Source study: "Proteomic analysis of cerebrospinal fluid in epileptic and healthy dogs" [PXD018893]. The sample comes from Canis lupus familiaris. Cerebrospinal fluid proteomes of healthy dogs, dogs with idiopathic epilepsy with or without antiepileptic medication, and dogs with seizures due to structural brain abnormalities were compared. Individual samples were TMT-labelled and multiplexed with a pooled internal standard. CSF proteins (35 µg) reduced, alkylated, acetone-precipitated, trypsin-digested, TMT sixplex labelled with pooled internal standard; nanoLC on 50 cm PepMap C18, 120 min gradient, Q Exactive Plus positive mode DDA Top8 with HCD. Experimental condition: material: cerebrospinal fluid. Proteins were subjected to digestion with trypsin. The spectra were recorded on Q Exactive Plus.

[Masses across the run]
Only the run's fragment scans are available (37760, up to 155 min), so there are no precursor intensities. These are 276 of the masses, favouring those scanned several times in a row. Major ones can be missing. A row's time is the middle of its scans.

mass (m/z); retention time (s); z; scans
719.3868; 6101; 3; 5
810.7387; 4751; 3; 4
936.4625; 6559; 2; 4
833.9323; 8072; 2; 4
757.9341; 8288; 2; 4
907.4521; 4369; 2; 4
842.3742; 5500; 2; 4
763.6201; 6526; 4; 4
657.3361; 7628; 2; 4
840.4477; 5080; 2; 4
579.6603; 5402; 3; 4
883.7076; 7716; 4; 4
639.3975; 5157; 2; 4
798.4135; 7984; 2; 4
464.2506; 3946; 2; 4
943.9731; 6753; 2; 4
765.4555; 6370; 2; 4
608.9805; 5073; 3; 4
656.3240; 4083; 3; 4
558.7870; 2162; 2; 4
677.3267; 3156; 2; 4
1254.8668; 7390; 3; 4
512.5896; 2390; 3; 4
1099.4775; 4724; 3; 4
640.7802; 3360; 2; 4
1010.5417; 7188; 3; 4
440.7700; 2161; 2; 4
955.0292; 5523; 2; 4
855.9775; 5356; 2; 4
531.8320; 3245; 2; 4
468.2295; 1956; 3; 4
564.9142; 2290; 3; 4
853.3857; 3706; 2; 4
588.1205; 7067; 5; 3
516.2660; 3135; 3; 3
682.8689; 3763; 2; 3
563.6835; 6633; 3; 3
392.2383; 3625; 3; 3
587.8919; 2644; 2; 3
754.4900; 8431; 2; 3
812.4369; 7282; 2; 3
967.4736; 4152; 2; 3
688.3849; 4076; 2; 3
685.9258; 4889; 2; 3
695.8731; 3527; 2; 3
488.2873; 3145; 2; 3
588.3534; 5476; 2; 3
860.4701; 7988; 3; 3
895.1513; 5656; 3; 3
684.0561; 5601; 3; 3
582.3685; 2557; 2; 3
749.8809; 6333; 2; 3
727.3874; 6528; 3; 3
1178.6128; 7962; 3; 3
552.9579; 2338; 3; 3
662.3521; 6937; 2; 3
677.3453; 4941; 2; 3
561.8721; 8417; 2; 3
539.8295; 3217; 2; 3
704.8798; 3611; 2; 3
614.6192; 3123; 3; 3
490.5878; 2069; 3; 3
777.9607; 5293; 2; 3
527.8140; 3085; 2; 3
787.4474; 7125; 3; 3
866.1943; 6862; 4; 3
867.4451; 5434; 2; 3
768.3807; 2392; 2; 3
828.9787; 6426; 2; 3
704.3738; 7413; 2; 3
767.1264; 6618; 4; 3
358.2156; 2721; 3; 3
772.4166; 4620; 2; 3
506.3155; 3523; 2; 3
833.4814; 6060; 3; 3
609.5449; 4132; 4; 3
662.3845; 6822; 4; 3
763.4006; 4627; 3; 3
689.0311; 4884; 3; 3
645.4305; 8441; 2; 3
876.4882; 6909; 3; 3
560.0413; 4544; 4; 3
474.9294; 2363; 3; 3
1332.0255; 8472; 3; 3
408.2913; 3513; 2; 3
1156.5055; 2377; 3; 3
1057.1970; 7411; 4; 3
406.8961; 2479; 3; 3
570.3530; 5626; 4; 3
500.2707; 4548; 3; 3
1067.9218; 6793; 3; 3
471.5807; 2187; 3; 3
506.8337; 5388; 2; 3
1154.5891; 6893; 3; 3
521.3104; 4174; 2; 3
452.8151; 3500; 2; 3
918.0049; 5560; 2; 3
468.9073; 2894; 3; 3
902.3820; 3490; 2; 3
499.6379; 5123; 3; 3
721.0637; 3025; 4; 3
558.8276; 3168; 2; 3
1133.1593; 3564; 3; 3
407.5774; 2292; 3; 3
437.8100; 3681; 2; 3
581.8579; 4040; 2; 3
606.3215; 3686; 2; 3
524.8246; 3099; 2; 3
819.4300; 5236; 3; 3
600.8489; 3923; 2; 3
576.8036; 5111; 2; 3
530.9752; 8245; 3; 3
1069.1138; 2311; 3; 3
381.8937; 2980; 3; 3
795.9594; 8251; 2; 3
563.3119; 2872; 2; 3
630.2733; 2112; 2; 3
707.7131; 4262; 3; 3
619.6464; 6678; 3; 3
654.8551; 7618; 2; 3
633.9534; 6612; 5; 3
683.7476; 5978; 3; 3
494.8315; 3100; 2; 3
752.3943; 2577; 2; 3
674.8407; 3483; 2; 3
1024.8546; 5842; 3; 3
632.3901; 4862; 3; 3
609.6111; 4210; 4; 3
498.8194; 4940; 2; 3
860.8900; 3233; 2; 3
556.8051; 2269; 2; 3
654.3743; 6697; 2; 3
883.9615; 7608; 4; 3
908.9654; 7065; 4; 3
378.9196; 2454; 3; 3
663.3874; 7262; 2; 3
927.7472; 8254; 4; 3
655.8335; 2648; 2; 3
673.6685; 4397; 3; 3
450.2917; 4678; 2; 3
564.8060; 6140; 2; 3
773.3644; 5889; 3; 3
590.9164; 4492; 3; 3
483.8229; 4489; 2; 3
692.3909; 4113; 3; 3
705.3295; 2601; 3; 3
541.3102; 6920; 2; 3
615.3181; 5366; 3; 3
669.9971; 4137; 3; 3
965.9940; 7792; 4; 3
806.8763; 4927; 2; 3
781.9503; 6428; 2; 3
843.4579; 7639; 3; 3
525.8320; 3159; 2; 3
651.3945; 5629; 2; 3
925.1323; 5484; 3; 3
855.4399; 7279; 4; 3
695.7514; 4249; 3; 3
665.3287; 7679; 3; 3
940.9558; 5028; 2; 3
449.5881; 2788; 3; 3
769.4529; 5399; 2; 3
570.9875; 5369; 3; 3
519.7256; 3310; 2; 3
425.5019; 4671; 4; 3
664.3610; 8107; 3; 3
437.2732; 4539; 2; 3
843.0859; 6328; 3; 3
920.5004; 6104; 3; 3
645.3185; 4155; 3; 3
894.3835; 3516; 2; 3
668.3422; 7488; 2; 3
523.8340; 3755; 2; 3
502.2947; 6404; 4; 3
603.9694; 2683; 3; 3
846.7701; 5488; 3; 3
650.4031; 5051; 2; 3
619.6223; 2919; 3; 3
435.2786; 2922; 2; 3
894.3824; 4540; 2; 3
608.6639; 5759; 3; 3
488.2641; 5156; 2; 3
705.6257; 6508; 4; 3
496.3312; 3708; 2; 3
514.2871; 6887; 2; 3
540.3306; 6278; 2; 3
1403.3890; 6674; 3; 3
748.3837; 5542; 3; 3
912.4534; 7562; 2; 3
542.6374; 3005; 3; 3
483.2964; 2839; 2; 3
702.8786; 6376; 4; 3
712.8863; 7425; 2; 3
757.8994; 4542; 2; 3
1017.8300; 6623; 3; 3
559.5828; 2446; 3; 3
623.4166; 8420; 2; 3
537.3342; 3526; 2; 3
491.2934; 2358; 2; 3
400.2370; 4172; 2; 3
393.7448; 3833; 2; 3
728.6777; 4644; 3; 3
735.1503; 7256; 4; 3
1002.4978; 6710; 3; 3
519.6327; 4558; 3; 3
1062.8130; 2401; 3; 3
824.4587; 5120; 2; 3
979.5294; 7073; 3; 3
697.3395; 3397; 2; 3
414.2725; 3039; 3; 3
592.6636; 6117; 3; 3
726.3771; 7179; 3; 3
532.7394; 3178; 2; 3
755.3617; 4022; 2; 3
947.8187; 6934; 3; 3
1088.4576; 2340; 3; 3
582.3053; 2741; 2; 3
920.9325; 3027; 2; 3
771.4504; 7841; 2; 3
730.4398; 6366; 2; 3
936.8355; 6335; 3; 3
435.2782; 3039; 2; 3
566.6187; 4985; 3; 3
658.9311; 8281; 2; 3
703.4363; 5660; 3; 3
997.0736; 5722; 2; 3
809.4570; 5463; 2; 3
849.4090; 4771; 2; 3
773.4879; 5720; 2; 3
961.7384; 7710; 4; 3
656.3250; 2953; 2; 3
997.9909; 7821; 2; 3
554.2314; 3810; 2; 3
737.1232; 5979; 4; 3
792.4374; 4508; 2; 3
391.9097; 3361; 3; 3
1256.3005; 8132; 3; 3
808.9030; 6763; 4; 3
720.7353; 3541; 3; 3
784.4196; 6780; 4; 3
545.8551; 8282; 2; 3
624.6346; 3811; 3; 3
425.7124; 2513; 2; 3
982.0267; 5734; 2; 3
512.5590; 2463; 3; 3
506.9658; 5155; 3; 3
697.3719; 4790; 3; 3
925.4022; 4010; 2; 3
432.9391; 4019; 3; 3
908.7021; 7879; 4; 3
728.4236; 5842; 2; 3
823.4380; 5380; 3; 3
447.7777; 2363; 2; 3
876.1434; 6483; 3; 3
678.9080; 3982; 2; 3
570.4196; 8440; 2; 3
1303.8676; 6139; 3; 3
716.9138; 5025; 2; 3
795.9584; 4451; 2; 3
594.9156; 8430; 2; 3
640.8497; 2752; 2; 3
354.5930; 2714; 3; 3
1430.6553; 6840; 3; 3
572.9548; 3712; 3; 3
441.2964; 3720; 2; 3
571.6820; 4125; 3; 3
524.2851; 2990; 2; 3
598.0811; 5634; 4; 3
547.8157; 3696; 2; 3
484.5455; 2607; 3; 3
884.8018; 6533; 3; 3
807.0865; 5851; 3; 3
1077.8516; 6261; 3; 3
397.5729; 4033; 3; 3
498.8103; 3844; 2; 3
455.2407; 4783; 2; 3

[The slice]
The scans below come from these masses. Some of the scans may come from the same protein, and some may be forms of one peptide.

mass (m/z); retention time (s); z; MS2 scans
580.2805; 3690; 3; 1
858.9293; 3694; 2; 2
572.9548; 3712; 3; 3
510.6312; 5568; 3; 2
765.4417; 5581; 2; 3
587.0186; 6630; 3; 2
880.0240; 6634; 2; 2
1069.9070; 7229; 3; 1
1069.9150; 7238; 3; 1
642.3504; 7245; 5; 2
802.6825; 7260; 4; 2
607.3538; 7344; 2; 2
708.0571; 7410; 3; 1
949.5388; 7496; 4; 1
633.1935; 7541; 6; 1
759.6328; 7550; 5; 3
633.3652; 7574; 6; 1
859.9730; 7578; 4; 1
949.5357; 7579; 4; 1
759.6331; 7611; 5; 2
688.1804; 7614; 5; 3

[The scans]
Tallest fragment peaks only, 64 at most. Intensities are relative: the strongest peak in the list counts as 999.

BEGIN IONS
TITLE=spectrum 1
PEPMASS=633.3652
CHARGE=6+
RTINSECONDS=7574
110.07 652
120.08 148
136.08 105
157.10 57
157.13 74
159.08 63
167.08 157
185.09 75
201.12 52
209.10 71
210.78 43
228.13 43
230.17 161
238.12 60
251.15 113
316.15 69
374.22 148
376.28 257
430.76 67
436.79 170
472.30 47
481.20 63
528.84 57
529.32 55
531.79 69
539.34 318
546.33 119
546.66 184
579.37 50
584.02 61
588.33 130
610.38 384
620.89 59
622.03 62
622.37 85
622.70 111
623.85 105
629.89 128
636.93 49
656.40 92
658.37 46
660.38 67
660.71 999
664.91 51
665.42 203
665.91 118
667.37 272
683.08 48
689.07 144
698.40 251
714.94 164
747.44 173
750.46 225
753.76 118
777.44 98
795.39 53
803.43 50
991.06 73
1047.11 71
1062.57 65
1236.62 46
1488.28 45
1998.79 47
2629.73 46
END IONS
Proposed peptides:
* [TMT6plex]-K[TMT6plex]VADALTTAVAHLDDLPSALSALSDLHAYK[TMT6plex] with an M+1 precursor, 90%
Peaks accounted for: Imm-H (110.07), Imm-Y (136.08), internal-PS-CO (157.10), internal-SA (159.08), internal-PS-H2O (167.08), internal-PS (185.09), internal-LS (201.12), internal-AH (209.10), intact tag (230.17), internal-HL (251.15), internal-LSD (316.15), y4(2+) (374.22), y1 (376.28), y5(2+) (430.76), b4(2+) (436.79), b5(2+) (472.30), b6(2+) (528.84), y7(2+) (531.79), y2 (539.34), b12(3+) (546.33), b12(3+) isotope (546.66), b7(2+) (579.37), b13(3+) (584.02), y8(2+) (588.33), y3 (610.38), b8-H2O(2+) (620.89), b14(3+) (622.37), b14(3+) isotope (622.70), y9(2+) (623.85), b8(2+) (629.89), b9-H2O(2+) (656.40), y10-H2O(2+) (658.37), b15(3+) (660.71), b9(2+) (665.42), y10(2+) (667.37), b16(3+) (698.40), b10(2+) (714.94), y4 (747.44), b11(2+) (750.46), b16(2+) (1047.11), y7 (1062.57)

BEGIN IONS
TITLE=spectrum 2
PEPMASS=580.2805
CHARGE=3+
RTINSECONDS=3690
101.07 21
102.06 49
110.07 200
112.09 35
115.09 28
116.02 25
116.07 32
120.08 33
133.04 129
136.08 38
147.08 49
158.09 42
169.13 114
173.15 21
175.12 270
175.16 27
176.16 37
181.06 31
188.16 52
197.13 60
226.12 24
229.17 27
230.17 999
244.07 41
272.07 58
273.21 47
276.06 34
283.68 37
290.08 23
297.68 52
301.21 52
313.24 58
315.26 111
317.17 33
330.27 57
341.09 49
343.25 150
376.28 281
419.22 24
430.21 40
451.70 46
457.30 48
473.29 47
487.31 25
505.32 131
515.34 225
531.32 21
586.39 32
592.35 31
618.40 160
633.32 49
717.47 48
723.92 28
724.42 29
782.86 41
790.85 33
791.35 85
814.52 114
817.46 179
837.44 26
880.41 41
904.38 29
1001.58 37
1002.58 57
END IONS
Proposed peptides: no peptide assigned

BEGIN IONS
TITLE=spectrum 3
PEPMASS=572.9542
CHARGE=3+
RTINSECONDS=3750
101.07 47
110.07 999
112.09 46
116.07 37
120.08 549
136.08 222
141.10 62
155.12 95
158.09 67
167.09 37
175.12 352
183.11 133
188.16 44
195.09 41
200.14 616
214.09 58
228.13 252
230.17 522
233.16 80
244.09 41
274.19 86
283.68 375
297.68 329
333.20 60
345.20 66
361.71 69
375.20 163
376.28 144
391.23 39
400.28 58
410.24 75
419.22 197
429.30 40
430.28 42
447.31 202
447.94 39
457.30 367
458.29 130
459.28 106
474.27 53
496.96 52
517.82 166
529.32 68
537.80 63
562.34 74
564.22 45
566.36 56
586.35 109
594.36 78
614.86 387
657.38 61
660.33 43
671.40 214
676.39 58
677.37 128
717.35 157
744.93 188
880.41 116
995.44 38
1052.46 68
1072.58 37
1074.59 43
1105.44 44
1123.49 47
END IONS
Proposed peptides:
* [TMT6plex]-IGGHAGDYGGEALDR, 99%
Peaks accounted for: Imm-H (110.07), Imm-R-NH3 (112.09), Imm-Y (136.08), y1-NH3 (158.09), y1 (175.12), intact tag (230.17), internal-AGD (244.09), b4(2+) (297.68), b5(2+) (333.20), b6(2+) (361.71), b2 (400.28), b7(2+) (419.22), a3 (429.30), b3 (457.30), y4 (474.27), a4 (566.36), b4 (594.36), y6 (660.33), y7 (717.35), y9 (995.44), y10 (1052.46), y11 (1123.49)

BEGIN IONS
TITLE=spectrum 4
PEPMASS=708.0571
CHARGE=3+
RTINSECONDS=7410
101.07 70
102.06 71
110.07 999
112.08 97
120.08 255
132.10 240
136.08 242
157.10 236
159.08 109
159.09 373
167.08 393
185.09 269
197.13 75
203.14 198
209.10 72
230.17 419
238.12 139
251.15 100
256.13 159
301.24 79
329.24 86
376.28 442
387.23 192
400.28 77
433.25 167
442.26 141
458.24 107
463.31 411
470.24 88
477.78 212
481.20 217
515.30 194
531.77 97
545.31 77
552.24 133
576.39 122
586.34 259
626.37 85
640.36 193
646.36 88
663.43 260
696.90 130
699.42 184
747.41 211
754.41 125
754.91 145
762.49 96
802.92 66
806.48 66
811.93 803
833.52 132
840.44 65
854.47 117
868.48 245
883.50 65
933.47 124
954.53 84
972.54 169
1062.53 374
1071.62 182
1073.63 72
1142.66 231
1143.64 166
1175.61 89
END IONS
Proposed peptides:
* [TMT6plex]-VADALTTAVAHLDDLPSAL, 99%
Peaks accounted for: Imm-H (110.07), y1 (132.10), y2 (203.14), intact tag (230.17), internal-PSA-H2O (238.12), internal-PSA (256.13), a1 (301.24), b1 (329.24), y4 (387.23), b2 (400.28), internal-HLDD (481.20), b3 (515.30), b4 (586.34), b11(2+) (640.36), b12(2+) (696.90), b5 (699.42), b13(2+) (754.41), b13(2+) isotope (754.91), b14-H2O(2+) (802.92), b14(2+) (811.93), b15(2+) (868.48), b7-H2O (883.50), b8-H2O (954.53), b8 (972.54), b9 (1071.62), b10 (1142.66)

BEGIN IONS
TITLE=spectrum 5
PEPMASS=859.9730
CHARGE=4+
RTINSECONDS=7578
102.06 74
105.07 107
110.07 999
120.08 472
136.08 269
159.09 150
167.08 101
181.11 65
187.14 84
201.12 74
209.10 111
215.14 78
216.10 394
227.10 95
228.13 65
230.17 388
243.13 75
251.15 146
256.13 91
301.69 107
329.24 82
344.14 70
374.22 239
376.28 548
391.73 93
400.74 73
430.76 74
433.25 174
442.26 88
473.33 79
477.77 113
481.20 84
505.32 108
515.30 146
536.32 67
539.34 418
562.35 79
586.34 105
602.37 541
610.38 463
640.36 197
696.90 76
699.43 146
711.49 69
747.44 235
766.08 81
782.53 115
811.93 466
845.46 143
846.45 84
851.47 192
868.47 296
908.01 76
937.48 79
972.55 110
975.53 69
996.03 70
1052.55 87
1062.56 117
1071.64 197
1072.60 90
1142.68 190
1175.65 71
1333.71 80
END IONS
Relative to scan 4, the neutral mass is about 1314.71 Da heavier. The peaks in common include scan 4's b5, b8, b9, b10, b11(2+), b12(2+), b14(2+) and b15(2+).
Proposed peptides:
* [TMT6plex]-VADALTTAVAHLDDLPSALSALSDLHAYK[TMT6plex], 99%
Peaks accounted for: Imm-H (110.07), Imm-Y (136.08), internal-AH-CO (181.11), internal-LT-CO (187.14), internal-LS (201.12), internal-AH (209.10), internal-LT (215.14), intact tag (230.17), internal-HL (251.15), internal-PSA (256.13), b1 (329.24), internal-LDD (344.14), y4(2+) (374.22), y1 (376.28), y5(2+) (430.76), internal-HLDD (481.20), b3 (515.30), y2 (539.34), b4 (586.34), y3 (610.38), b11(2+) (640.36), b12(2+) (696.90), b5 (699.43), y4 (747.44), b14(2+) (811.93), y14(2+) (851.47), b15(2+) (868.47), y15(2+) (908.01), b8 (972.55), y6 (975.53), b18(2+) (996.03), y7 (1062.56), b9 (1071.64), b10 (1142.68), y8 (1175.65), y10 (1333.71)

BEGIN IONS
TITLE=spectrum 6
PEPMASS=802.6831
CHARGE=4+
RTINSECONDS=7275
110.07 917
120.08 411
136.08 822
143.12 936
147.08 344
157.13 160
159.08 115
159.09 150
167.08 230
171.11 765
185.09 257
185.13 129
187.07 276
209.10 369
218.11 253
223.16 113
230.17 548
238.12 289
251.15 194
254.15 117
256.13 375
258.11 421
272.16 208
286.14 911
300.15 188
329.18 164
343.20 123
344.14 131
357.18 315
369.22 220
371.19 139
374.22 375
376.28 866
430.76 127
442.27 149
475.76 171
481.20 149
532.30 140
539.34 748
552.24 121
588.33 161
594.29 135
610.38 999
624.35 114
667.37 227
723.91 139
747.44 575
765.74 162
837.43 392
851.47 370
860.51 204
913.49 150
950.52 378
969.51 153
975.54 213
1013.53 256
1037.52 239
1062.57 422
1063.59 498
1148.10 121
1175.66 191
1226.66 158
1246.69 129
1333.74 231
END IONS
Relative to scan 5, the neutral mass is about 229.16 Da lighter. The peaks in common include scan 5's y4, y4(2+), y5(2+), y6, y7, y8, y10 and y14(2+). Shifted by that mass: scan 5's b3 to 286.14, b4 to 357.18.
Proposed peptides:
* VADALTTAVAHLDDLPSALSALSDLHAYK[TMT6plex], 99%
Peaks accounted for: Imm-H (110.07), Imm-Y (136.08), a2 (143.12), internal-AL-CO (157.13), internal-SA (159.08), internal-PS-H2O (167.08), b2 (171.11), internal-PS (185.09), internal-AL (185.13), internal-AD (187.07), internal-AH (209.10), internal-HL-CO (223.16), intact tag (230.17), internal-PSA-H2O (238.12), internal-HL (251.15), internal-TAV-H2O (254.15), internal-PSA (256.13), internal-ADA (258.11), internal-TAV (272.16), b3 (286.14), internal-DAL (300.15), a4 (329.18), internal-TAVA (343.20), internal-LDD (344.14), b4 (357.18), internal-ADAL (371.19), y4(2+) (374.22), y1 (376.28), y5(2+) (430.76), internal-HLDD (481.20), y2 (539.34), y8(2+) (588.33), y3 (610.38), y10(2+) (667.37), y11(2+) (723.91), y4 (747.44), y19(3+) (765.74), y14(2+) (851.47), y5 (860.51), b10 (913.49), y6 (975.54), y7 (1062.57), y19(2+) (1148.10), y8 (1175.66), y9 (1246.69), y10 (1333.74)

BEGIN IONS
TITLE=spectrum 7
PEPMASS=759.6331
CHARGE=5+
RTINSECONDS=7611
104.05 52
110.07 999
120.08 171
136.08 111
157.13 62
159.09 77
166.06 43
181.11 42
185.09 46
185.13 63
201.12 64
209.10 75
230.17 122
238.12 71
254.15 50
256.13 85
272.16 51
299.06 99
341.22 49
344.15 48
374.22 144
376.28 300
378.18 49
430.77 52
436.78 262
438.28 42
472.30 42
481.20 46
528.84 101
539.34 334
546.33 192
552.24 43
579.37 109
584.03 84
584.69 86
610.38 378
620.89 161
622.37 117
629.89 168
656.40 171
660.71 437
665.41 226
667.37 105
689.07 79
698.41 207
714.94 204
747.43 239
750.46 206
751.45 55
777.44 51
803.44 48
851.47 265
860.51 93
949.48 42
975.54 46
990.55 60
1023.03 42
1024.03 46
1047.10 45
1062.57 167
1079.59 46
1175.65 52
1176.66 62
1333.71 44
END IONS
Relative to scan 5, the neutral mass is about 357.27 Da heavier. Recurring here: scan 5's y4, y4(2+), y5(2+), y6, y7, y8, y10 and y14(2+). Shifted by that mass, divided by the ion's charge: that scan's b14(2+) to 990.55 (b15(2+) here), b15(2+) to 1047.10 (b16(2+) here).
Proposed peptides:
* [TMT6plex]-K[TMT6plex]VADALTTAVAHLDDLPSALSALSDLHAYK[TMT6plex], 99%
Peaks accounted for: Imm-H (110.07), Imm-Y (136.08), internal-AL-CO (157.13), internal-AH-CO (181.11), internal-PS (185.09), internal-AL (185.13), internal-LS (201.12), internal-AH (209.10), intact tag (230.17), internal-PSA-H2O (238.12), internal-TAV-H2O (254.15), internal-PSA (256.13), internal-TAV (272.16), internal-LDD (344.15), y4(2+) (374.22), y1 (376.28), y5(2+) (430.77), b4(2+) (436.78), b5(2+) (472.30), internal-HLDD (481.20), b6(2+) (528.84), y2 (539.34), b12(3+) (546.33), b7(2+) (579.37), b13(3+) (584.03), y3 (610.38), b8-H2O(2+) (620.89), b14(3+) (622.37), b8(2+) (629.89), b9-H2O(2+) (656.40), b15(3+) (660.71), b9(2+) (665.41), y10(2+) (667.37), b16(3+) (698.41), b10(2+) (714.94), y4 (747.43), b11(2+) (750.46), y14(2+) (851.47), y5 (860.51), y6 (975.54), b15(2+) (990.55), y17(2+) (1023.03), b16(2+) (1047.10), y7 (1062.57), y18(2+) (1079.59), y8 (1175.65), y8 isotope (1176.66), y10 (1333.71)

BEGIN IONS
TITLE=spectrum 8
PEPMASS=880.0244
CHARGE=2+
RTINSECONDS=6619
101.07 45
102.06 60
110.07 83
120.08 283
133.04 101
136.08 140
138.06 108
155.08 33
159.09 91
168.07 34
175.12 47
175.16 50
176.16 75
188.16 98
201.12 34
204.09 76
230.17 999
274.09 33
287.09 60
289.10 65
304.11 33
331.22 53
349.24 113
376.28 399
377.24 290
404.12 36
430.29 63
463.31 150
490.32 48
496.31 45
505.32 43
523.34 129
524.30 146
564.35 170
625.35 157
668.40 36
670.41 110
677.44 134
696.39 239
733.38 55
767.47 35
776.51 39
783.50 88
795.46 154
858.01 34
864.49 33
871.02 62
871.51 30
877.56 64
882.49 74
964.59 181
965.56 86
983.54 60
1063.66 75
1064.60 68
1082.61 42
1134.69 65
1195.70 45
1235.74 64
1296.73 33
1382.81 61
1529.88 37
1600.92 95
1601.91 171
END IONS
Proposed peptides:
* [TMT6plex]-FFTAVSTVLTSK[TMT6plex], 99%
Peaks accounted for: Imm-F (120.08), internal-TV (201.12), intact tag (230.17), a1 (349.24), y1 (376.28), b1 (377.24), y2 (463.31), a2 (496.31), b2 (524.30), y3 (564.35), b3 (625.35), a4 (668.40), y4 (677.44), b4 (696.39), a5 (767.47), y5 (776.51), b5 (795.46), b6-H2O (864.49), prec-H2O(2+) (871.02), prec-NH3(2+) (871.51), y6 (877.56), b6 (882.49), y7 (964.59), b7 (983.54), y8 (1063.66), b8-H2O (1064.60), b8 (1082.61), y9 (1134.69), b9 (1195.70), y10 (1235.74), b10 (1296.73), y11 (1382.81)

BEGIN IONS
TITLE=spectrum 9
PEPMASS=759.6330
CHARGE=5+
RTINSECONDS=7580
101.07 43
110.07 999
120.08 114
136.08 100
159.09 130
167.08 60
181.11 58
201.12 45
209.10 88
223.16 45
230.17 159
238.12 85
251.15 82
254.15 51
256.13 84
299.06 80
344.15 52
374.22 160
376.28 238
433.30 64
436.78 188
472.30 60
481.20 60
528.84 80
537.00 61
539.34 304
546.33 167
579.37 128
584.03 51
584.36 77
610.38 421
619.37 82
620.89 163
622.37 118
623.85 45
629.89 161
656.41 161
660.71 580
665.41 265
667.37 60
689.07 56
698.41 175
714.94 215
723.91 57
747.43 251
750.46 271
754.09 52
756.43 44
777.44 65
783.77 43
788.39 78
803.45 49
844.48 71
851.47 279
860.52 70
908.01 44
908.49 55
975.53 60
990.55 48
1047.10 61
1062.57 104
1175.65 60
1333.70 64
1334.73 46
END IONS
The same precursor as scan 7. Shared peaks include that scan's y3, y4, y4(2+), y5, y7, y8, y10(2+) and y14(2+).
Proposed peptides:
* [TMT6plex]-K[TMT6plex]VADALTTAVAHLDDLPSALSALSDLHAYK[TMT6plex], 99%
Peaks accounted for: Imm-H (110.07), Imm-Y (136.08), internal-AH-CO (181.11), internal-LS (201.12), internal-AH (209.10), internal-HL-CO (223.16), intact tag (230.17), internal-PSA-H2O (238.12), internal-HL (251.15), internal-PSA (256.13), internal-LDD (344.15), y4(2+) (374.22), y1 (376.28), b4(2+) (436.78), b5(2+) (472.30), internal-HLDD (481.20), b6(2+) (528.84), y2 (539.34), b12(3+) (546.33), b7(2+) (579.37), b13(3+) (584.03), b13(3+) isotope (584.36), y3 (610.38), b8-H2O(2+) (620.89), b14(3+) (622.37), y9(2+) (623.85), b8(2+) (629.89), b9-H2O(2+) (656.41), b15(3+) (660.71), b9(2+) (665.41), y10(2+) (667.37), b16(3+) (698.41), b10(2+) (714.94), y11(2+) (723.91), y4 (747.43), b11(2+) (750.46), y14(2+) (851.47), y5 (860.52), y15(2+) (908.01), b15(2+) (990.55), b16(2+) (1047.10), y7 (1062.57), y8 (1175.65)

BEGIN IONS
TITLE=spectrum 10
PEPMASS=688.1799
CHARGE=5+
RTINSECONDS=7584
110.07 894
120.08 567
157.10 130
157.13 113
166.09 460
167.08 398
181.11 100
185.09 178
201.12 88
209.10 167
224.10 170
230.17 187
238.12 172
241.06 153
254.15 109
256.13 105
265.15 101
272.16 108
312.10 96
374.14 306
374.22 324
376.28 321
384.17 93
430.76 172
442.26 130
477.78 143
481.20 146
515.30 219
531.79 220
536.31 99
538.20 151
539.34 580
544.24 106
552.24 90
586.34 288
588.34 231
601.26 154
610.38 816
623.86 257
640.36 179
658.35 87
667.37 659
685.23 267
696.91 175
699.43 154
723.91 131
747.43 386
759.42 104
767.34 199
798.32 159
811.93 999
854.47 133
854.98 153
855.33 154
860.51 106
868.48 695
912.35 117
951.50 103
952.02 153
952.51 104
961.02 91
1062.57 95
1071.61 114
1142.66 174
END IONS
Same neutral mass as scan 5, at another charge and at about the same time. Recurring here: scan 5's b15(2+), y1, y2, y3, y4, y4(2+), y5(2+) and y7.
Proposed peptides:
* [TMT6plex]-VADALTTAVAHLDDLPSALSALSDLHAYK[TMT6plex], 99%
Peaks accounted for: Imm-H (110.07), internal-PS-CO (157.10), internal-PS-H2O (167.08), internal-AH-CO (181.11), internal-PS (185.09), internal-LS (201.12), internal-AH (209.10), intact tag (230.17), internal-PSA-H2O (238.12), internal-TAV-H2O (254.15), internal-PSA (256.13), internal-TAV (272.16), y4(2+) (374.22), y1 (376.28), y5(2+) (430.76), internal-HLDD (481.20), b3 (515.30), y7(2+) (531.79), y2 (539.34), b4 (586.34), y8(2+) (588.34), y3 (610.38), y9(2+) (623.86), b11(2+) (640.36), y10-H2O(2+) (658.35), y10(2+) (667.37), b12(2+) (696.91), b5 (699.43), y11(2+) (723.91), y4 (747.43), y12(2+) (759.42), b14(2+) (811.93), y5 (860.51), b15(2+) (868.48), b17-H2O(2+) (951.50), y7 (1062.57), b9 (1071.61), b10 (1142.66)

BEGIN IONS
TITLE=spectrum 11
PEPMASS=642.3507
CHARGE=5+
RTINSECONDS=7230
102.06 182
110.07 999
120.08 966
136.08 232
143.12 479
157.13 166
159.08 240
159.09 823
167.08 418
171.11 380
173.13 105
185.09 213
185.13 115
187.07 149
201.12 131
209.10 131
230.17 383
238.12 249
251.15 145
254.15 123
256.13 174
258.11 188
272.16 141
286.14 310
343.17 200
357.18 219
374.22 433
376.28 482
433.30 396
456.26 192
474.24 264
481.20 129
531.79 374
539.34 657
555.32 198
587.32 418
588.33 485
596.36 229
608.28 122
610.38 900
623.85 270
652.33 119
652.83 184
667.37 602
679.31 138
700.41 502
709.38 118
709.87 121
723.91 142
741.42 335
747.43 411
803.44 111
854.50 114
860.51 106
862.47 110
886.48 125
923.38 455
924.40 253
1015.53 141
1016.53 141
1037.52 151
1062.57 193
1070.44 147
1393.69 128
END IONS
The same neutral mass as scan 6, at another charge. The peaks in common include scan 6's y3, y4, y4(2+), y5, y7, y8(2+), y10(2+) and y11(2+).
Proposed peptides:
* VADALTTAVAHLDDLPSALSALSDLHAYK[TMT6plex], 99%
Peaks accounted for: Imm-H (110.07), Imm-Y (136.08), a2 (143.12), internal-AL-CO (157.13), internal-SA (159.08), internal-PS-H2O (167.08), b2 (171.11), internal-LS-CO (173.13), internal-PS (185.09), internal-AL (185.13), internal-AD (187.07), internal-LS (201.12), internal-AH (209.10), intact tag (230.17), internal-PSA-H2O (238.12), internal-HL (251.15), internal-TAV-H2O (254.15), internal-PSA (256.13), internal-ADA (258.11), internal-TAV (272.16), b3 (286.14), b4 (357.18), y4(2+) (374.22), y1 (376.28), internal-HLDD (481.20), y7(2+) (531.79), y2 (539.34), y8(2+) (588.33), y3 (610.38), y9(2+) (623.85), y10(2+) (667.37), y11(2+) (723.91), y4 (747.43), y5 (860.51), y7 (1062.57), b14 (1393.69)

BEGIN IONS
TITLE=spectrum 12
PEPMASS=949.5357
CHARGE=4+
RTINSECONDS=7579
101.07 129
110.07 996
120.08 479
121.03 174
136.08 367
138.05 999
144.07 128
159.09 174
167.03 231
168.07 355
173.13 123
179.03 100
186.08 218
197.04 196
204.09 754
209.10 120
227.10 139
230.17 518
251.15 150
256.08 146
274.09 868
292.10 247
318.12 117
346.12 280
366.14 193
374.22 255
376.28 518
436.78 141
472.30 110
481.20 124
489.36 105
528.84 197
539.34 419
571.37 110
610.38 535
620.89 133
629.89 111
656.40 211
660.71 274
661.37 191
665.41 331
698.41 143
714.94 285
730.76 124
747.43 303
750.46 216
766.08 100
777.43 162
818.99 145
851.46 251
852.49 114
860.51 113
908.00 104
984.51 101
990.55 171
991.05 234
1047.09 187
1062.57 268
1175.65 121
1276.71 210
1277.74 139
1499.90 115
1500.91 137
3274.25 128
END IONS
Proposed peptides:
* [TMT6plex]-K[TMT6plex]VADALTTAVAHLDDLPSALSALSDLHAYK[TMT6plex] with an M+1 precursor, 99%
Peaks accounted for: Imm-H (110.07), Imm-Y (136.08), internal-AH (209.10), intact tag (230.17), internal-HL (251.15), y4(2+) (374.22), y1 (376.28), b4(2+) (436.78), b5(2+) (472.30), b6(2+) (528.84), y2 (539.34), y3 (610.38), b8-H2O(2+) (620.89), b8(2+) (629.89), b9-H2O(2+) (656.40), b15(3+) (660.71), b9(2+) (665.41), b16(3+) (698.41), b10(2+) (714.94), b17(3+) (730.76), y4 (747.43), b11(2+) (750.46), b12(2+) (818.99), y14(2+) (851.46), y5 (860.51), b15(2+) (990.55), b15(2+) isotope (991.05), b16(2+) (1047.09), y7 (1062.57), y8 (1175.65), b11 (1499.90)

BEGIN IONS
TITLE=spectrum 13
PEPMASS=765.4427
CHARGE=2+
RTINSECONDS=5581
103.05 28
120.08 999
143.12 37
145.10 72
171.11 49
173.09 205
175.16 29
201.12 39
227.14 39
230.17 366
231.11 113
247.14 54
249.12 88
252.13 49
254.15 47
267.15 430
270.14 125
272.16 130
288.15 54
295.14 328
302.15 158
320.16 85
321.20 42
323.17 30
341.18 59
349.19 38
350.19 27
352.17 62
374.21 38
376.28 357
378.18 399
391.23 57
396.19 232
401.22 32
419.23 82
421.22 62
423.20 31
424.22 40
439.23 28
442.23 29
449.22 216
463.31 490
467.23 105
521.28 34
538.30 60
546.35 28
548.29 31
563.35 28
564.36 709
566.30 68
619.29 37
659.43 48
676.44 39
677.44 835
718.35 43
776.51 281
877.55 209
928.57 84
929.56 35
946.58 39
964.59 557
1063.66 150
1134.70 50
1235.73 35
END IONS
Against scan 8, this peptide measures about 229.16 Da lighter. Shared peaks include that scan's y3, y4, y5, y6, y7, y8, y9 and y10. Shifted by that mass: that scan's b2 to 295.14, b3 to 396.19, b4 to 467.23, b5 to 566.30.
Proposed peptides:
* FFTAVSTVLTSK[TMT6plex], 99%
Peaks accounted for: Imm-F (120.08), internal-AV-CO (143.12), internal-TA-CO (145.10), internal-AV (171.11), internal-TA (173.09), internal-TV (201.12), intact tag (230.17), internal-FT-H2O (231.11), internal-FT (249.12), internal-TAV-H2O (254.15), a2 (267.15), internal-VST-H2O (270.14), internal-TAV (272.16), internal-VST (288.15), b2 (295.14), internal-FTA-H2O (302.15), internal-FTA (320.16), y1 (376.28), b3-H2O (378.18), b3 (396.19), internal-FTAV (419.23), a4 (439.23), b4-H2O (449.22), y2 (463.31), b4 (467.23), a5 (538.30), y3-H2O (546.35), b5-H2O (548.29), y3 (564.36), b5 (566.30), y4-H2O (659.43), y4 (677.44), y5 (776.51), y6 (877.55), y7-H2O (946.58), y7 (964.59), y8 (1063.66), y9 (1134.70), y10 (1235.73)

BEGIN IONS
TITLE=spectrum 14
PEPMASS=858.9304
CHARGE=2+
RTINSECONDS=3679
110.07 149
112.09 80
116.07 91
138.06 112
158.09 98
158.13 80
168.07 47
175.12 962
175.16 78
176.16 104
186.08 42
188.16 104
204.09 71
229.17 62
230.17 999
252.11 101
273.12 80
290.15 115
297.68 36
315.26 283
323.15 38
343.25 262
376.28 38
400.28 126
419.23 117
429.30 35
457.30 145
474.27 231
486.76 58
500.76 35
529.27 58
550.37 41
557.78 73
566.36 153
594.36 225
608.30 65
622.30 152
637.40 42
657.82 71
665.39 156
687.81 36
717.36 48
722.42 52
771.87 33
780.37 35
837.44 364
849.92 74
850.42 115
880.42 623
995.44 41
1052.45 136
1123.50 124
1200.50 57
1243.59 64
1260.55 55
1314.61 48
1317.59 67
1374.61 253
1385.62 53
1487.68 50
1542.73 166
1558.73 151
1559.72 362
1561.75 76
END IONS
The same neutral mass as scan 3, at another charge. The peaks in common include that scan's b4, b7(2+), y1, y4, y7, y9, y10 and y11.
Proposed peptides:
* [TMT6plex]-IGGHAGDYGGEALDR, 99%
Peaks accounted for: Imm-H (110.07), Imm-R-NH3 (112.09), y1-NH3 (158.09), y1 (175.12), intact tag (230.17), internal-GGH (252.11), y2-NH3 (273.12), y2 (290.15), a1 (315.26), internal-GGHA (323.15), b1 (343.25), b2 (400.28), b7(2+) (419.23), a3 (429.30), b3 (457.30), y4 (474.27), b8(2+) (500.76), b9(2+) (529.27), b10(2+) (557.78), a4 (566.36), b4 (594.36), b11(2+) (622.30), a5 (637.40), b12(2+) (657.82), b5 (665.39), y14(2+) (687.81), y7 (717.36), b6 (722.42), b14(2+) (771.87), b7 (837.44), prec-H2O(2+) (849.92), prec-NH3(2+) (850.42), y8 (880.42), y9 (995.44), y10 (1052.45), y11 (1123.50), b11 (1243.59), y12 (1260.55), y13 (1317.59), y14 (1374.61), b14 (1542.73)

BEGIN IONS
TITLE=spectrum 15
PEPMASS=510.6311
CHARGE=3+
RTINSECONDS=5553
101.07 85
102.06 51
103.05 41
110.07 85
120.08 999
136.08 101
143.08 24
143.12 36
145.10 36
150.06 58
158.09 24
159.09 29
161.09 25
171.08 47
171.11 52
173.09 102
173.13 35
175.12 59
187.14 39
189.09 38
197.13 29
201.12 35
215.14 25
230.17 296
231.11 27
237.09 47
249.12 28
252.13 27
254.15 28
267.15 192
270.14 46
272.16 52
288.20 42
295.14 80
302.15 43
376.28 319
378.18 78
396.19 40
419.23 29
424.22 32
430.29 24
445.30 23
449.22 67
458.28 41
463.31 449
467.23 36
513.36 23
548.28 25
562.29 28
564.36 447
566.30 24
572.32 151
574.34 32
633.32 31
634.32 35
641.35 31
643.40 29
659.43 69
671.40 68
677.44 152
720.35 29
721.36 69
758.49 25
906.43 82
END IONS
Same neutral mass as scan 13, in a different charge state and at about the same time. Recurring here: scan 13's b2, b3, b4, b5, y1, y2, y3 and y4.
Proposed peptides:
* FFTAVSTVLTSK[TMT6plex], 99%
Peaks accounted for: Imm-F (120.08), internal-AV-CO (143.12), internal-TA-CO (145.10), internal-ST-CO (161.09), internal-ST-H2O (171.08), internal-AV (171.11), internal-TA (173.09), internal-TV-CO (173.13), internal-LT-CO (187.14), internal-ST (189.09), internal-LT-H2O (197.13), internal-TV (201.12), internal-LT (215.14), intact tag (230.17), internal-FT-H2O (231.11), internal-FT (249.12), internal-TAV-H2O (254.15), a2 (267.15), internal-TAV (272.16), b2 (295.14), y1 (376.28), b3-H2O (378.18), b3 (396.19), internal-FTAV (419.23), y2-H2O (445.30), b4-H2O (449.22), y2 (463.31), b4 (467.23), b5-H2O (548.28), y3 (564.36), b5 (566.30), y4-H2O (659.43), y4 (677.44), y5-H2O (758.49)

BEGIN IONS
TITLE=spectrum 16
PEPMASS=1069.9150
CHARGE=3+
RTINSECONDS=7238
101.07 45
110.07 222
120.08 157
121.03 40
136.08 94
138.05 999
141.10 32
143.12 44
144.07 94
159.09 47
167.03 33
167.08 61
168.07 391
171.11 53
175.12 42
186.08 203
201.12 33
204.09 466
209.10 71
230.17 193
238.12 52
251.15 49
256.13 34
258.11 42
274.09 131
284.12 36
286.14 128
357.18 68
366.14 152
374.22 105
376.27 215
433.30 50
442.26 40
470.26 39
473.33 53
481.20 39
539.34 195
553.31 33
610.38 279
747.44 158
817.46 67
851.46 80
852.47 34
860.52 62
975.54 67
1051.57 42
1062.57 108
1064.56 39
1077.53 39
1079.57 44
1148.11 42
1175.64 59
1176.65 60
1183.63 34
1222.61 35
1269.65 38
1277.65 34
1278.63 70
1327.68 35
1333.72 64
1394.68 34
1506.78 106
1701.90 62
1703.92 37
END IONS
Same neutral mass as scan 11, in a different charge state and at about the same time. The peaks in common include scan 11's b4, y1, y2, y3, y4, y4(2+), y5 and y7.
Proposed peptides:
* VADALTTAVAHLDDLPSALSALSDLHAYK[TMT6plex], 90%
Peaks accounted for: Imm-H (110.07), Imm-Y (136.08), a2 (143.12), b2 (171.11), intact tag (230.17), internal-PSA-H2O (238.12), internal-PSA (256.13), internal-ADA (258.11), b3 (286.14), b4 (357.18), y4(2+) (374.22), y1 (376.27), a5 (442.26), b5 (470.26), internal-HLDD (481.20), y2 (539.34), y3 (610.38), y4 (747.44), y14(2+) (851.46), y5 (860.52), y6 (975.54), y7 (1062.57), b22-H2O(2+) (1064.56), y18(2+) (1079.57), y19(2+) (1148.11), y8 (1175.64), y8 isotope (1176.65), y20(2+) (1183.63), y10 (1333.72), b15 (1506.78)

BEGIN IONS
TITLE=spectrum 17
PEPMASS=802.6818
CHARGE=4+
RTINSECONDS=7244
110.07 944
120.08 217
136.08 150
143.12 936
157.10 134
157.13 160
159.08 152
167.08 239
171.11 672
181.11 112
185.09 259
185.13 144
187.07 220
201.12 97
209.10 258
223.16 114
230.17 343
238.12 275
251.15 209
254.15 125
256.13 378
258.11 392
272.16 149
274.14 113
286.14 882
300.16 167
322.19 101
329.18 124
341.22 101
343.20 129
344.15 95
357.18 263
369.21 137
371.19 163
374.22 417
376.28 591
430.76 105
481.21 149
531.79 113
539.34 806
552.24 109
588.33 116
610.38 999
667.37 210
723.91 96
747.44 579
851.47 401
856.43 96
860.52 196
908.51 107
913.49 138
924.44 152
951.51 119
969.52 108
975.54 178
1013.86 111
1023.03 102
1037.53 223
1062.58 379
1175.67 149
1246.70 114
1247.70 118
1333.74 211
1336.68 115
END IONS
Same precursor as scan 6. The peaks in common include that scan's y7, y8, y8(2+), y9, y10, y10(2+), y11(2+) and y14(2+).
Proposed peptides:
* VADALTTAVAHLDDLPSALSALSDLHAYK[TMT6plex], 99%
Peaks accounted for: Imm-H (110.07), Imm-Y (136.08), a2 (143.12), internal-PS-CO (157.10), internal-AL-CO (157.13), internal-SA (159.08), internal-PS-H2O (167.08), b2 (171.11), internal-AH-CO (181.11), internal-PS (185.09), internal-AL (185.13), internal-AD (187.07), internal-LS (201.12), internal-AH (209.10), internal-HL-CO (223.16), intact tag (230.17), internal-PSA-H2O (238.12), internal-HL (251.15), internal-TAV-H2O (254.15), internal-PSA (256.13), internal-ADA (258.11), internal-TAV (272.16), internal-TTA (274.14), b3 (286.14), internal-DAL (300.16), internal-AHL (322.19), a4 (329.18), internal-TAVA (343.20), internal-LDD (344.15), b4 (357.18), internal-LPSA (369.21), internal-ADAL (371.19), y4(2+) (374.22), y1 (376.28), y5(2+) (430.76), internal-HLDD (481.21), y7(2+) (531.79), y2 (539.34), y8(2+) (588.33), y3 (610.38), y10(2+) (667.37), y11(2+) (723.91), y4 (747.44), y14(2+) (851.47), y5 (860.52), b10 (913.49), y6 (975.54), y17(2+) (1023.03), y7 (1062.58), y8 (1175.67), y9 (1246.70), y9 isotope (1247.70), y10 (1333.74)

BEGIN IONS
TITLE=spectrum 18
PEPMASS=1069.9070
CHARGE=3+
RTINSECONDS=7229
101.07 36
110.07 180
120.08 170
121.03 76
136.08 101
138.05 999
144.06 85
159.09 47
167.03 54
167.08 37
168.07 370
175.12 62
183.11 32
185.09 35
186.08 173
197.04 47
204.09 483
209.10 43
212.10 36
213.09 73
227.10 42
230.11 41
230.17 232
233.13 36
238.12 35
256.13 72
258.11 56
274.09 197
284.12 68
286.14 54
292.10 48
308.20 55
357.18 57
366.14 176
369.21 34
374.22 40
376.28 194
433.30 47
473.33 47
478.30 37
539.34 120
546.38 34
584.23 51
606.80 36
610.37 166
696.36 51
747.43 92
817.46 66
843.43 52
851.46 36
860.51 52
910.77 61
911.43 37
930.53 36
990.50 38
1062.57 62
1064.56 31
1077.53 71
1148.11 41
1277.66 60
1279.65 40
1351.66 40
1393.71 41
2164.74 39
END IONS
The same neutral mass as scan 17, in a different charge state and at about the same time. The peaks in common include scan 17's y1, y2, y3, y4, y4(2+), y5, y7 and y14(2+).
Proposed peptides:
* VADALTTAVAHLDDLPSALSALSDLHAYK[TMT6plex], 90%
Peaks accounted for: Imm-H (110.07), Imm-Y (136.08), intact tag (230.17), internal-PSA-H2O (238.12), internal-PSA (256.13), internal-ADA (258.11), b3 (286.14), b4 (357.18), internal-LPSA (369.21), y4(2+) (374.22), y1 (376.28), y2 (539.34), y3 (610.37), y4 (747.43), y14(2+) (851.46), y5 (860.51), y7 (1062.57), b22-H2O(2+) (1064.56), y19(2+) (1148.11)

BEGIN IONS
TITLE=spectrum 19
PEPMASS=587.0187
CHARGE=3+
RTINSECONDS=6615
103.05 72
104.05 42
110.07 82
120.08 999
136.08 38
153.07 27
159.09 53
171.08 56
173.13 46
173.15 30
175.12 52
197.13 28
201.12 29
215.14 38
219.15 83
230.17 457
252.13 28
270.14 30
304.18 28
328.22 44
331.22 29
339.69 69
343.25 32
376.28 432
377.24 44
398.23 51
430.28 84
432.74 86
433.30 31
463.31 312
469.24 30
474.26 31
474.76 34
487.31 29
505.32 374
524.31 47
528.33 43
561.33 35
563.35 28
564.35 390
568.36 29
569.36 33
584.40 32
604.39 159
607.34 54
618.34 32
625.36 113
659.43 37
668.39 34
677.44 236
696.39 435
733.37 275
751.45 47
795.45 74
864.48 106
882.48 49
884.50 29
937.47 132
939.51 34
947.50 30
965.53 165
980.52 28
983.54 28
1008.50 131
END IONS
The same neutral mass as scan 8, in a different charge state and at about the same time. Shared peaks include scan 8's b4, b5, b6, b7, y1, y2, y3 and y4.
Proposed peptides:
* [TMT6plex]-FFTAVSTVLTSK[TMT6plex], 99%
Peaks accounted for: Imm-F (120.08), internal-TV-CO (173.13), internal-LT-H2O (197.13), internal-TV (201.12), internal-LT (215.14), intact tag (230.17), y1 (376.28), b1 (377.24), y2 (463.31), b2 (524.31), y3 (564.35), b3-H2O (607.34), b3 (625.36), y4-H2O (659.43), a4 (668.39), y4 (677.44), b4 (696.39), b5 (795.45), b6-H2O (864.48), b6 (882.48), b7-H2O (965.53), b7 (983.54)
Probable co-eluting peptide: [TMT6plex]-TVMGDFGAFVEK[TMT6plex], 3+, precursor 586.99. Ions: b2 (430.28), y2 (505.32), b3 (561.33), y3 (604.39), b4 (618.34), b5 (733.37), y4 (751.45), b7 (937.47), b8 (1008.50)

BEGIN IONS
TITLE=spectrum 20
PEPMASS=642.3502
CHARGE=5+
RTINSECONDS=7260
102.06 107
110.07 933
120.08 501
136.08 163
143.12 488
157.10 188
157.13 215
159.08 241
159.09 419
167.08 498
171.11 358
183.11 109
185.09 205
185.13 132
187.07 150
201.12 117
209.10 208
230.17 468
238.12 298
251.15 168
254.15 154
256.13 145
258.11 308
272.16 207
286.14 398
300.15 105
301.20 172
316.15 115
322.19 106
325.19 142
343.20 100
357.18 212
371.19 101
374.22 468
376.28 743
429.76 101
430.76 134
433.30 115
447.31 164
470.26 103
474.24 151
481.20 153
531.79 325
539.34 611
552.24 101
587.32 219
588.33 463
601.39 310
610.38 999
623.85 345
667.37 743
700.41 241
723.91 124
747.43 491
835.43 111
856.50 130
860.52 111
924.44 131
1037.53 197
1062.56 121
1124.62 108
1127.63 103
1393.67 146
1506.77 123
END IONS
The same precursor as scan 11. The peaks in common include scan 11's y4(2+), y5, y7, y7(2+), y8(2+), y9(2+), y10(2+) and y11(2+).
Proposed peptides:
* VADALTTAVAHLDDLPSALSALSDLHAYK[TMT6plex], 99%
Peaks accounted for: Imm-H (110.07), Imm-Y (136.08), a2 (143.12), internal-PS-CO (157.10), internal-AL-CO (157.13), internal-SA (159.08), internal-PS-H2O (167.08), b2 (171.11), internal-LS-H2O (183.11), internal-PS (185.09), internal-AL (185.13), internal-AD (187.07), internal-LS (201.12), internal-AH (209.10), intact tag (230.17), internal-PSA-H2O (238.12), internal-HL (251.15), internal-TAV-H2O (254.15), internal-PSA (256.13), internal-ADA (258.11), internal-TAV (272.16), b3 (286.14), internal-DAL (300.15), internal-LSD (316.15), internal-AHL (322.19), internal-TAVA (343.20), b4 (357.18), internal-ADAL (371.19), y4(2+) (374.22), y1 (376.28), y5(2+) (430.76), b5 (470.26), internal-HLDD (481.20), y7(2+) (531.79), y2 (539.34), y8(2+) (588.33), y3 (610.38), y9(2+) (623.85), y10(2+) (667.37), y11(2+) (723.91), y4 (747.43), y5 (860.52), y7 (1062.56), b14 (1393.67), b15 (1506.77)

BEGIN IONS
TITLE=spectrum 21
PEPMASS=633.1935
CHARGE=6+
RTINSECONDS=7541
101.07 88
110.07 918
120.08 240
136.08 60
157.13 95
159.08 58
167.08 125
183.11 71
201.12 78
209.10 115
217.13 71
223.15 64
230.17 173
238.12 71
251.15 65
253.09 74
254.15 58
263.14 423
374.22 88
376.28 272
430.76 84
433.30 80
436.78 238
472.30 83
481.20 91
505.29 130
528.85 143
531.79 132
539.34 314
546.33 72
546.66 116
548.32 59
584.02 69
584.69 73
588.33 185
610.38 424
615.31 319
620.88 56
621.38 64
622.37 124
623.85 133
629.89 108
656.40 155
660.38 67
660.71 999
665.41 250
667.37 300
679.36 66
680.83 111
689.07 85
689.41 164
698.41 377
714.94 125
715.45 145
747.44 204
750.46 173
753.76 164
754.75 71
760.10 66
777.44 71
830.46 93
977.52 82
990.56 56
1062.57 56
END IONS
Same neutral mass as scan 9, in a different charge state. The peaks in common include that scan's y1, y2, y3, y4, y4(2+), y7, y9(2+) and y10(2+).
Proposed peptides:
* [TMT6plex]-K[TMT6plex]VADALTTAVAHLDDLPSALSALSDLHAYK[TMT6plex], 99%
Peaks accounted for: Imm-H (110.07), Imm-Y (136.08), internal-SA (159.08), internal-LS-H2O (183.11), internal-LS (201.12), internal-AH (209.10), internal-HL-CO (223.15), intact tag (230.17), internal-HL (251.15), y4(2+) (374.22), y1 (376.28), y5(2+) (430.76), b4(2+) (436.78), b5(2+) (472.30), internal-HLDD (481.20), b6(2+) (528.85), y7(2+) (531.79), y2 (539.34), b12(3+) (546.33), b12(3+) isotope (546.66), b13(3+) (584.02), y8(2+) (588.33), y3 (610.38), b8-H2O(2+) (620.88), b8-NH3(2+) (621.38), b14(3+) (622.37), y9(2+) (623.85), b8(2+) (629.89), b9-H2O(2+) (656.40), b15(3+) (660.71), b9(2+) (665.41), y10(2+) (667.37), b16(3+) (698.41), b10(2+) (714.94), b10(2+) isotope (715.45), y4 (747.44), b11(2+) (750.46), b15(2+) (990.56), y7 (1062.57)

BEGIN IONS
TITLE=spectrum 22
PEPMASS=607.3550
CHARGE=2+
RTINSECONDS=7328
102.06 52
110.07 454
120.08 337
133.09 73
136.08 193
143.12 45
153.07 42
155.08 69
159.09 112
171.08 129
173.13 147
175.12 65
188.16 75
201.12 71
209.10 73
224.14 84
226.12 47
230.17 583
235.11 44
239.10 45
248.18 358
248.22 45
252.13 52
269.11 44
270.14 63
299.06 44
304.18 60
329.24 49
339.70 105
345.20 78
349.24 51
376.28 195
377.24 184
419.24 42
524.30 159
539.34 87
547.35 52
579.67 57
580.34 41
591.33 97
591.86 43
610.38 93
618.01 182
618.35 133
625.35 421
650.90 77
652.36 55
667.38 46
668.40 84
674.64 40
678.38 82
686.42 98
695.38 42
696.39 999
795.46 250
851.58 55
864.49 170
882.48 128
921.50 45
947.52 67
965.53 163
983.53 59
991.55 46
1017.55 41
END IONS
Relative to scan 8, this peptide measures about 545.34 Da lighter. The peaks in common include that scan's b1, b2, b3, b4, b5, b6 and b7.
Proposed peptides:
* [TMT6plex]-FFTAVSTVL, 99%
Peaks accounted for: Imm-F (120.08), intact tag (230.17), a1 (349.24), b1 (377.24), b2 (524.30), b3 (625.35), a4 (668.40), b4-H2O (678.38), b4 (696.39), b5 (795.46), b6-H2O (864.49), b6 (882.48), b7-H2O (965.53), b7 (983.53)

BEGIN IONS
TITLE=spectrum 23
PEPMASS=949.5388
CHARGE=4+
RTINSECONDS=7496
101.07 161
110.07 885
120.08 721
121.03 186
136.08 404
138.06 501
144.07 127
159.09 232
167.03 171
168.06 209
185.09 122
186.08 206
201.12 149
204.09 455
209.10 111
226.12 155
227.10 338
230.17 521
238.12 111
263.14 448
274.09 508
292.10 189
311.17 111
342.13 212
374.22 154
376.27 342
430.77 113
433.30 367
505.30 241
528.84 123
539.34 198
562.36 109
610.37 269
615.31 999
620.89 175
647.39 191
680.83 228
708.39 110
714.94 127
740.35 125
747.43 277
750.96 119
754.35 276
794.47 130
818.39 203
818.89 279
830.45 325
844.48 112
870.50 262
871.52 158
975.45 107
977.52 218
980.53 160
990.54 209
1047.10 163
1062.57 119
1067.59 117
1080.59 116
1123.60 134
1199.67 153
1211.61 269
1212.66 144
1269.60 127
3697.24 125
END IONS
Proposed peptides:
* [TMT6plex]-K[TMT6plex]VADALTTAVAHLDDLPSALSALSDLHAYK[TMT6plex] with an M+1 precursor, 90%
Peaks accounted for: Imm-H (110.07), Imm-Y (136.08), intact tag (230.17), y4(2+) (374.22), y1 (376.27), y5(2+) (430.77), b6(2+) (528.84), y2 (539.34), y3 (610.37), b8-H2O(2+) (620.89), b10(2+) (714.94), y4 (747.43), b16(2+) (1047.10), y7 (1062.57)

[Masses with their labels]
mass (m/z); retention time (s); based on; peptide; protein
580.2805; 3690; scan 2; unknown; -
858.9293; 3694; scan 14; [TMT6plex]-IGGHAGDYGGEALDR; HBA (or a close relative)
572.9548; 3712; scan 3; [TMT6plex]-IGGHAGDYGGEALDR; HBA (or a close relative)
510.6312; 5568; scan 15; FFTAVSTVLTSK[TMT6plex]; a variant or close relative of HBA
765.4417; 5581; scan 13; FFTAVSTVLTSK[TMT6plex]; a variant or close relative of HBA
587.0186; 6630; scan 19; [TMT6plex]-FFTAVSTVLTSK[TMT6plex]; a variant or close relative of HBA
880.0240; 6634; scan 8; [TMT6plex]-FFTAVSTVLTSK[TMT6plex]; a variant or close relative of HBA
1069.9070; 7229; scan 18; VADALTTAVAHLDDLPSALSALSDLHAYK[TMT6plex]; a variant or close relative of HBA
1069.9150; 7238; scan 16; VADALTTAVAHLDDLPSALSALSDLHAYK[TMT6plex]; a variant or close relative of HBA
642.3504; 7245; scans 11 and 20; VADALTTAVAHLDDLPSALSALSDLHAYK[TMT6plex]; a variant or close relative of HBA
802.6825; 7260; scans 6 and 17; VADALTTAVAHLDDLPSALSALSDLHAYK[TMT6plex]; a variant or close relative of HBA
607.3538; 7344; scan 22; [TMT6plex]-FFTAVSTVL; a variant or close relative of HBA
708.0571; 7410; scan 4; [TMT6plex]-VADALTTAVAHLDDLPSAL; a variant or close relative of HBA
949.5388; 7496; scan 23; [TMT6plex]-K[TMT6plex]VADALTTAVAHLDDLPSALSALSDLHAYK[TMT6plex] with an M+1 precursor; a variant or close relative of HBA
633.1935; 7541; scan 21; [TMT6plex]-K[TMT6plex]VADALTTAVAHLDDLPSALSALSDLHAYK[TMT6plex]; a variant or close relative of HBA
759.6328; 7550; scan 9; [TMT6plex]-K[TMT6plex]VADALTTAVAHLDDLPSALSALSDLHAYK[TMT6plex]; a variant or close relative of HBA
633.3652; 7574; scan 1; [TMT6plex]-K[TMT6plex]VADALTTAVAHLDDLPSALSALSDLHAYK[TMT6plex] with an M+1 precursor; a variant or close relative of HBA
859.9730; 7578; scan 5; [TMT6plex]-VADALTTAVAHLDDLPSALSALSDLHAYK[TMT6plex]; a variant or close relative of HBA
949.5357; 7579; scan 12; [TMT6plex]-K[TMT6plex]VADALTTAVAHLDDLPSALSALSDLHAYK[TMT6plex] with an M+1 precursor; a variant or close relative of HBA
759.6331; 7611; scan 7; [TMT6plex]-K[TMT6plex]VADALTTAVAHLDDLPSALSALSDLHAYK[TMT6plex]; a variant or close relative of HBA
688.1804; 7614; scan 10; [TMT6plex]-VADALTTAVAHLDDLPSALSALSDLHAYK[TMT6plex]; a variant or close relative of HBA

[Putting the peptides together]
- Scans 1, 3, 4, 5, 6, 7, 8, 9, 10, 11, 12, 13, 14, 15, 16, 17, 18, 19, 20, 21, 22 and 23: 6 peptides of Hemoglobin subunit alpha (HBA, P60529) or of its close relatives.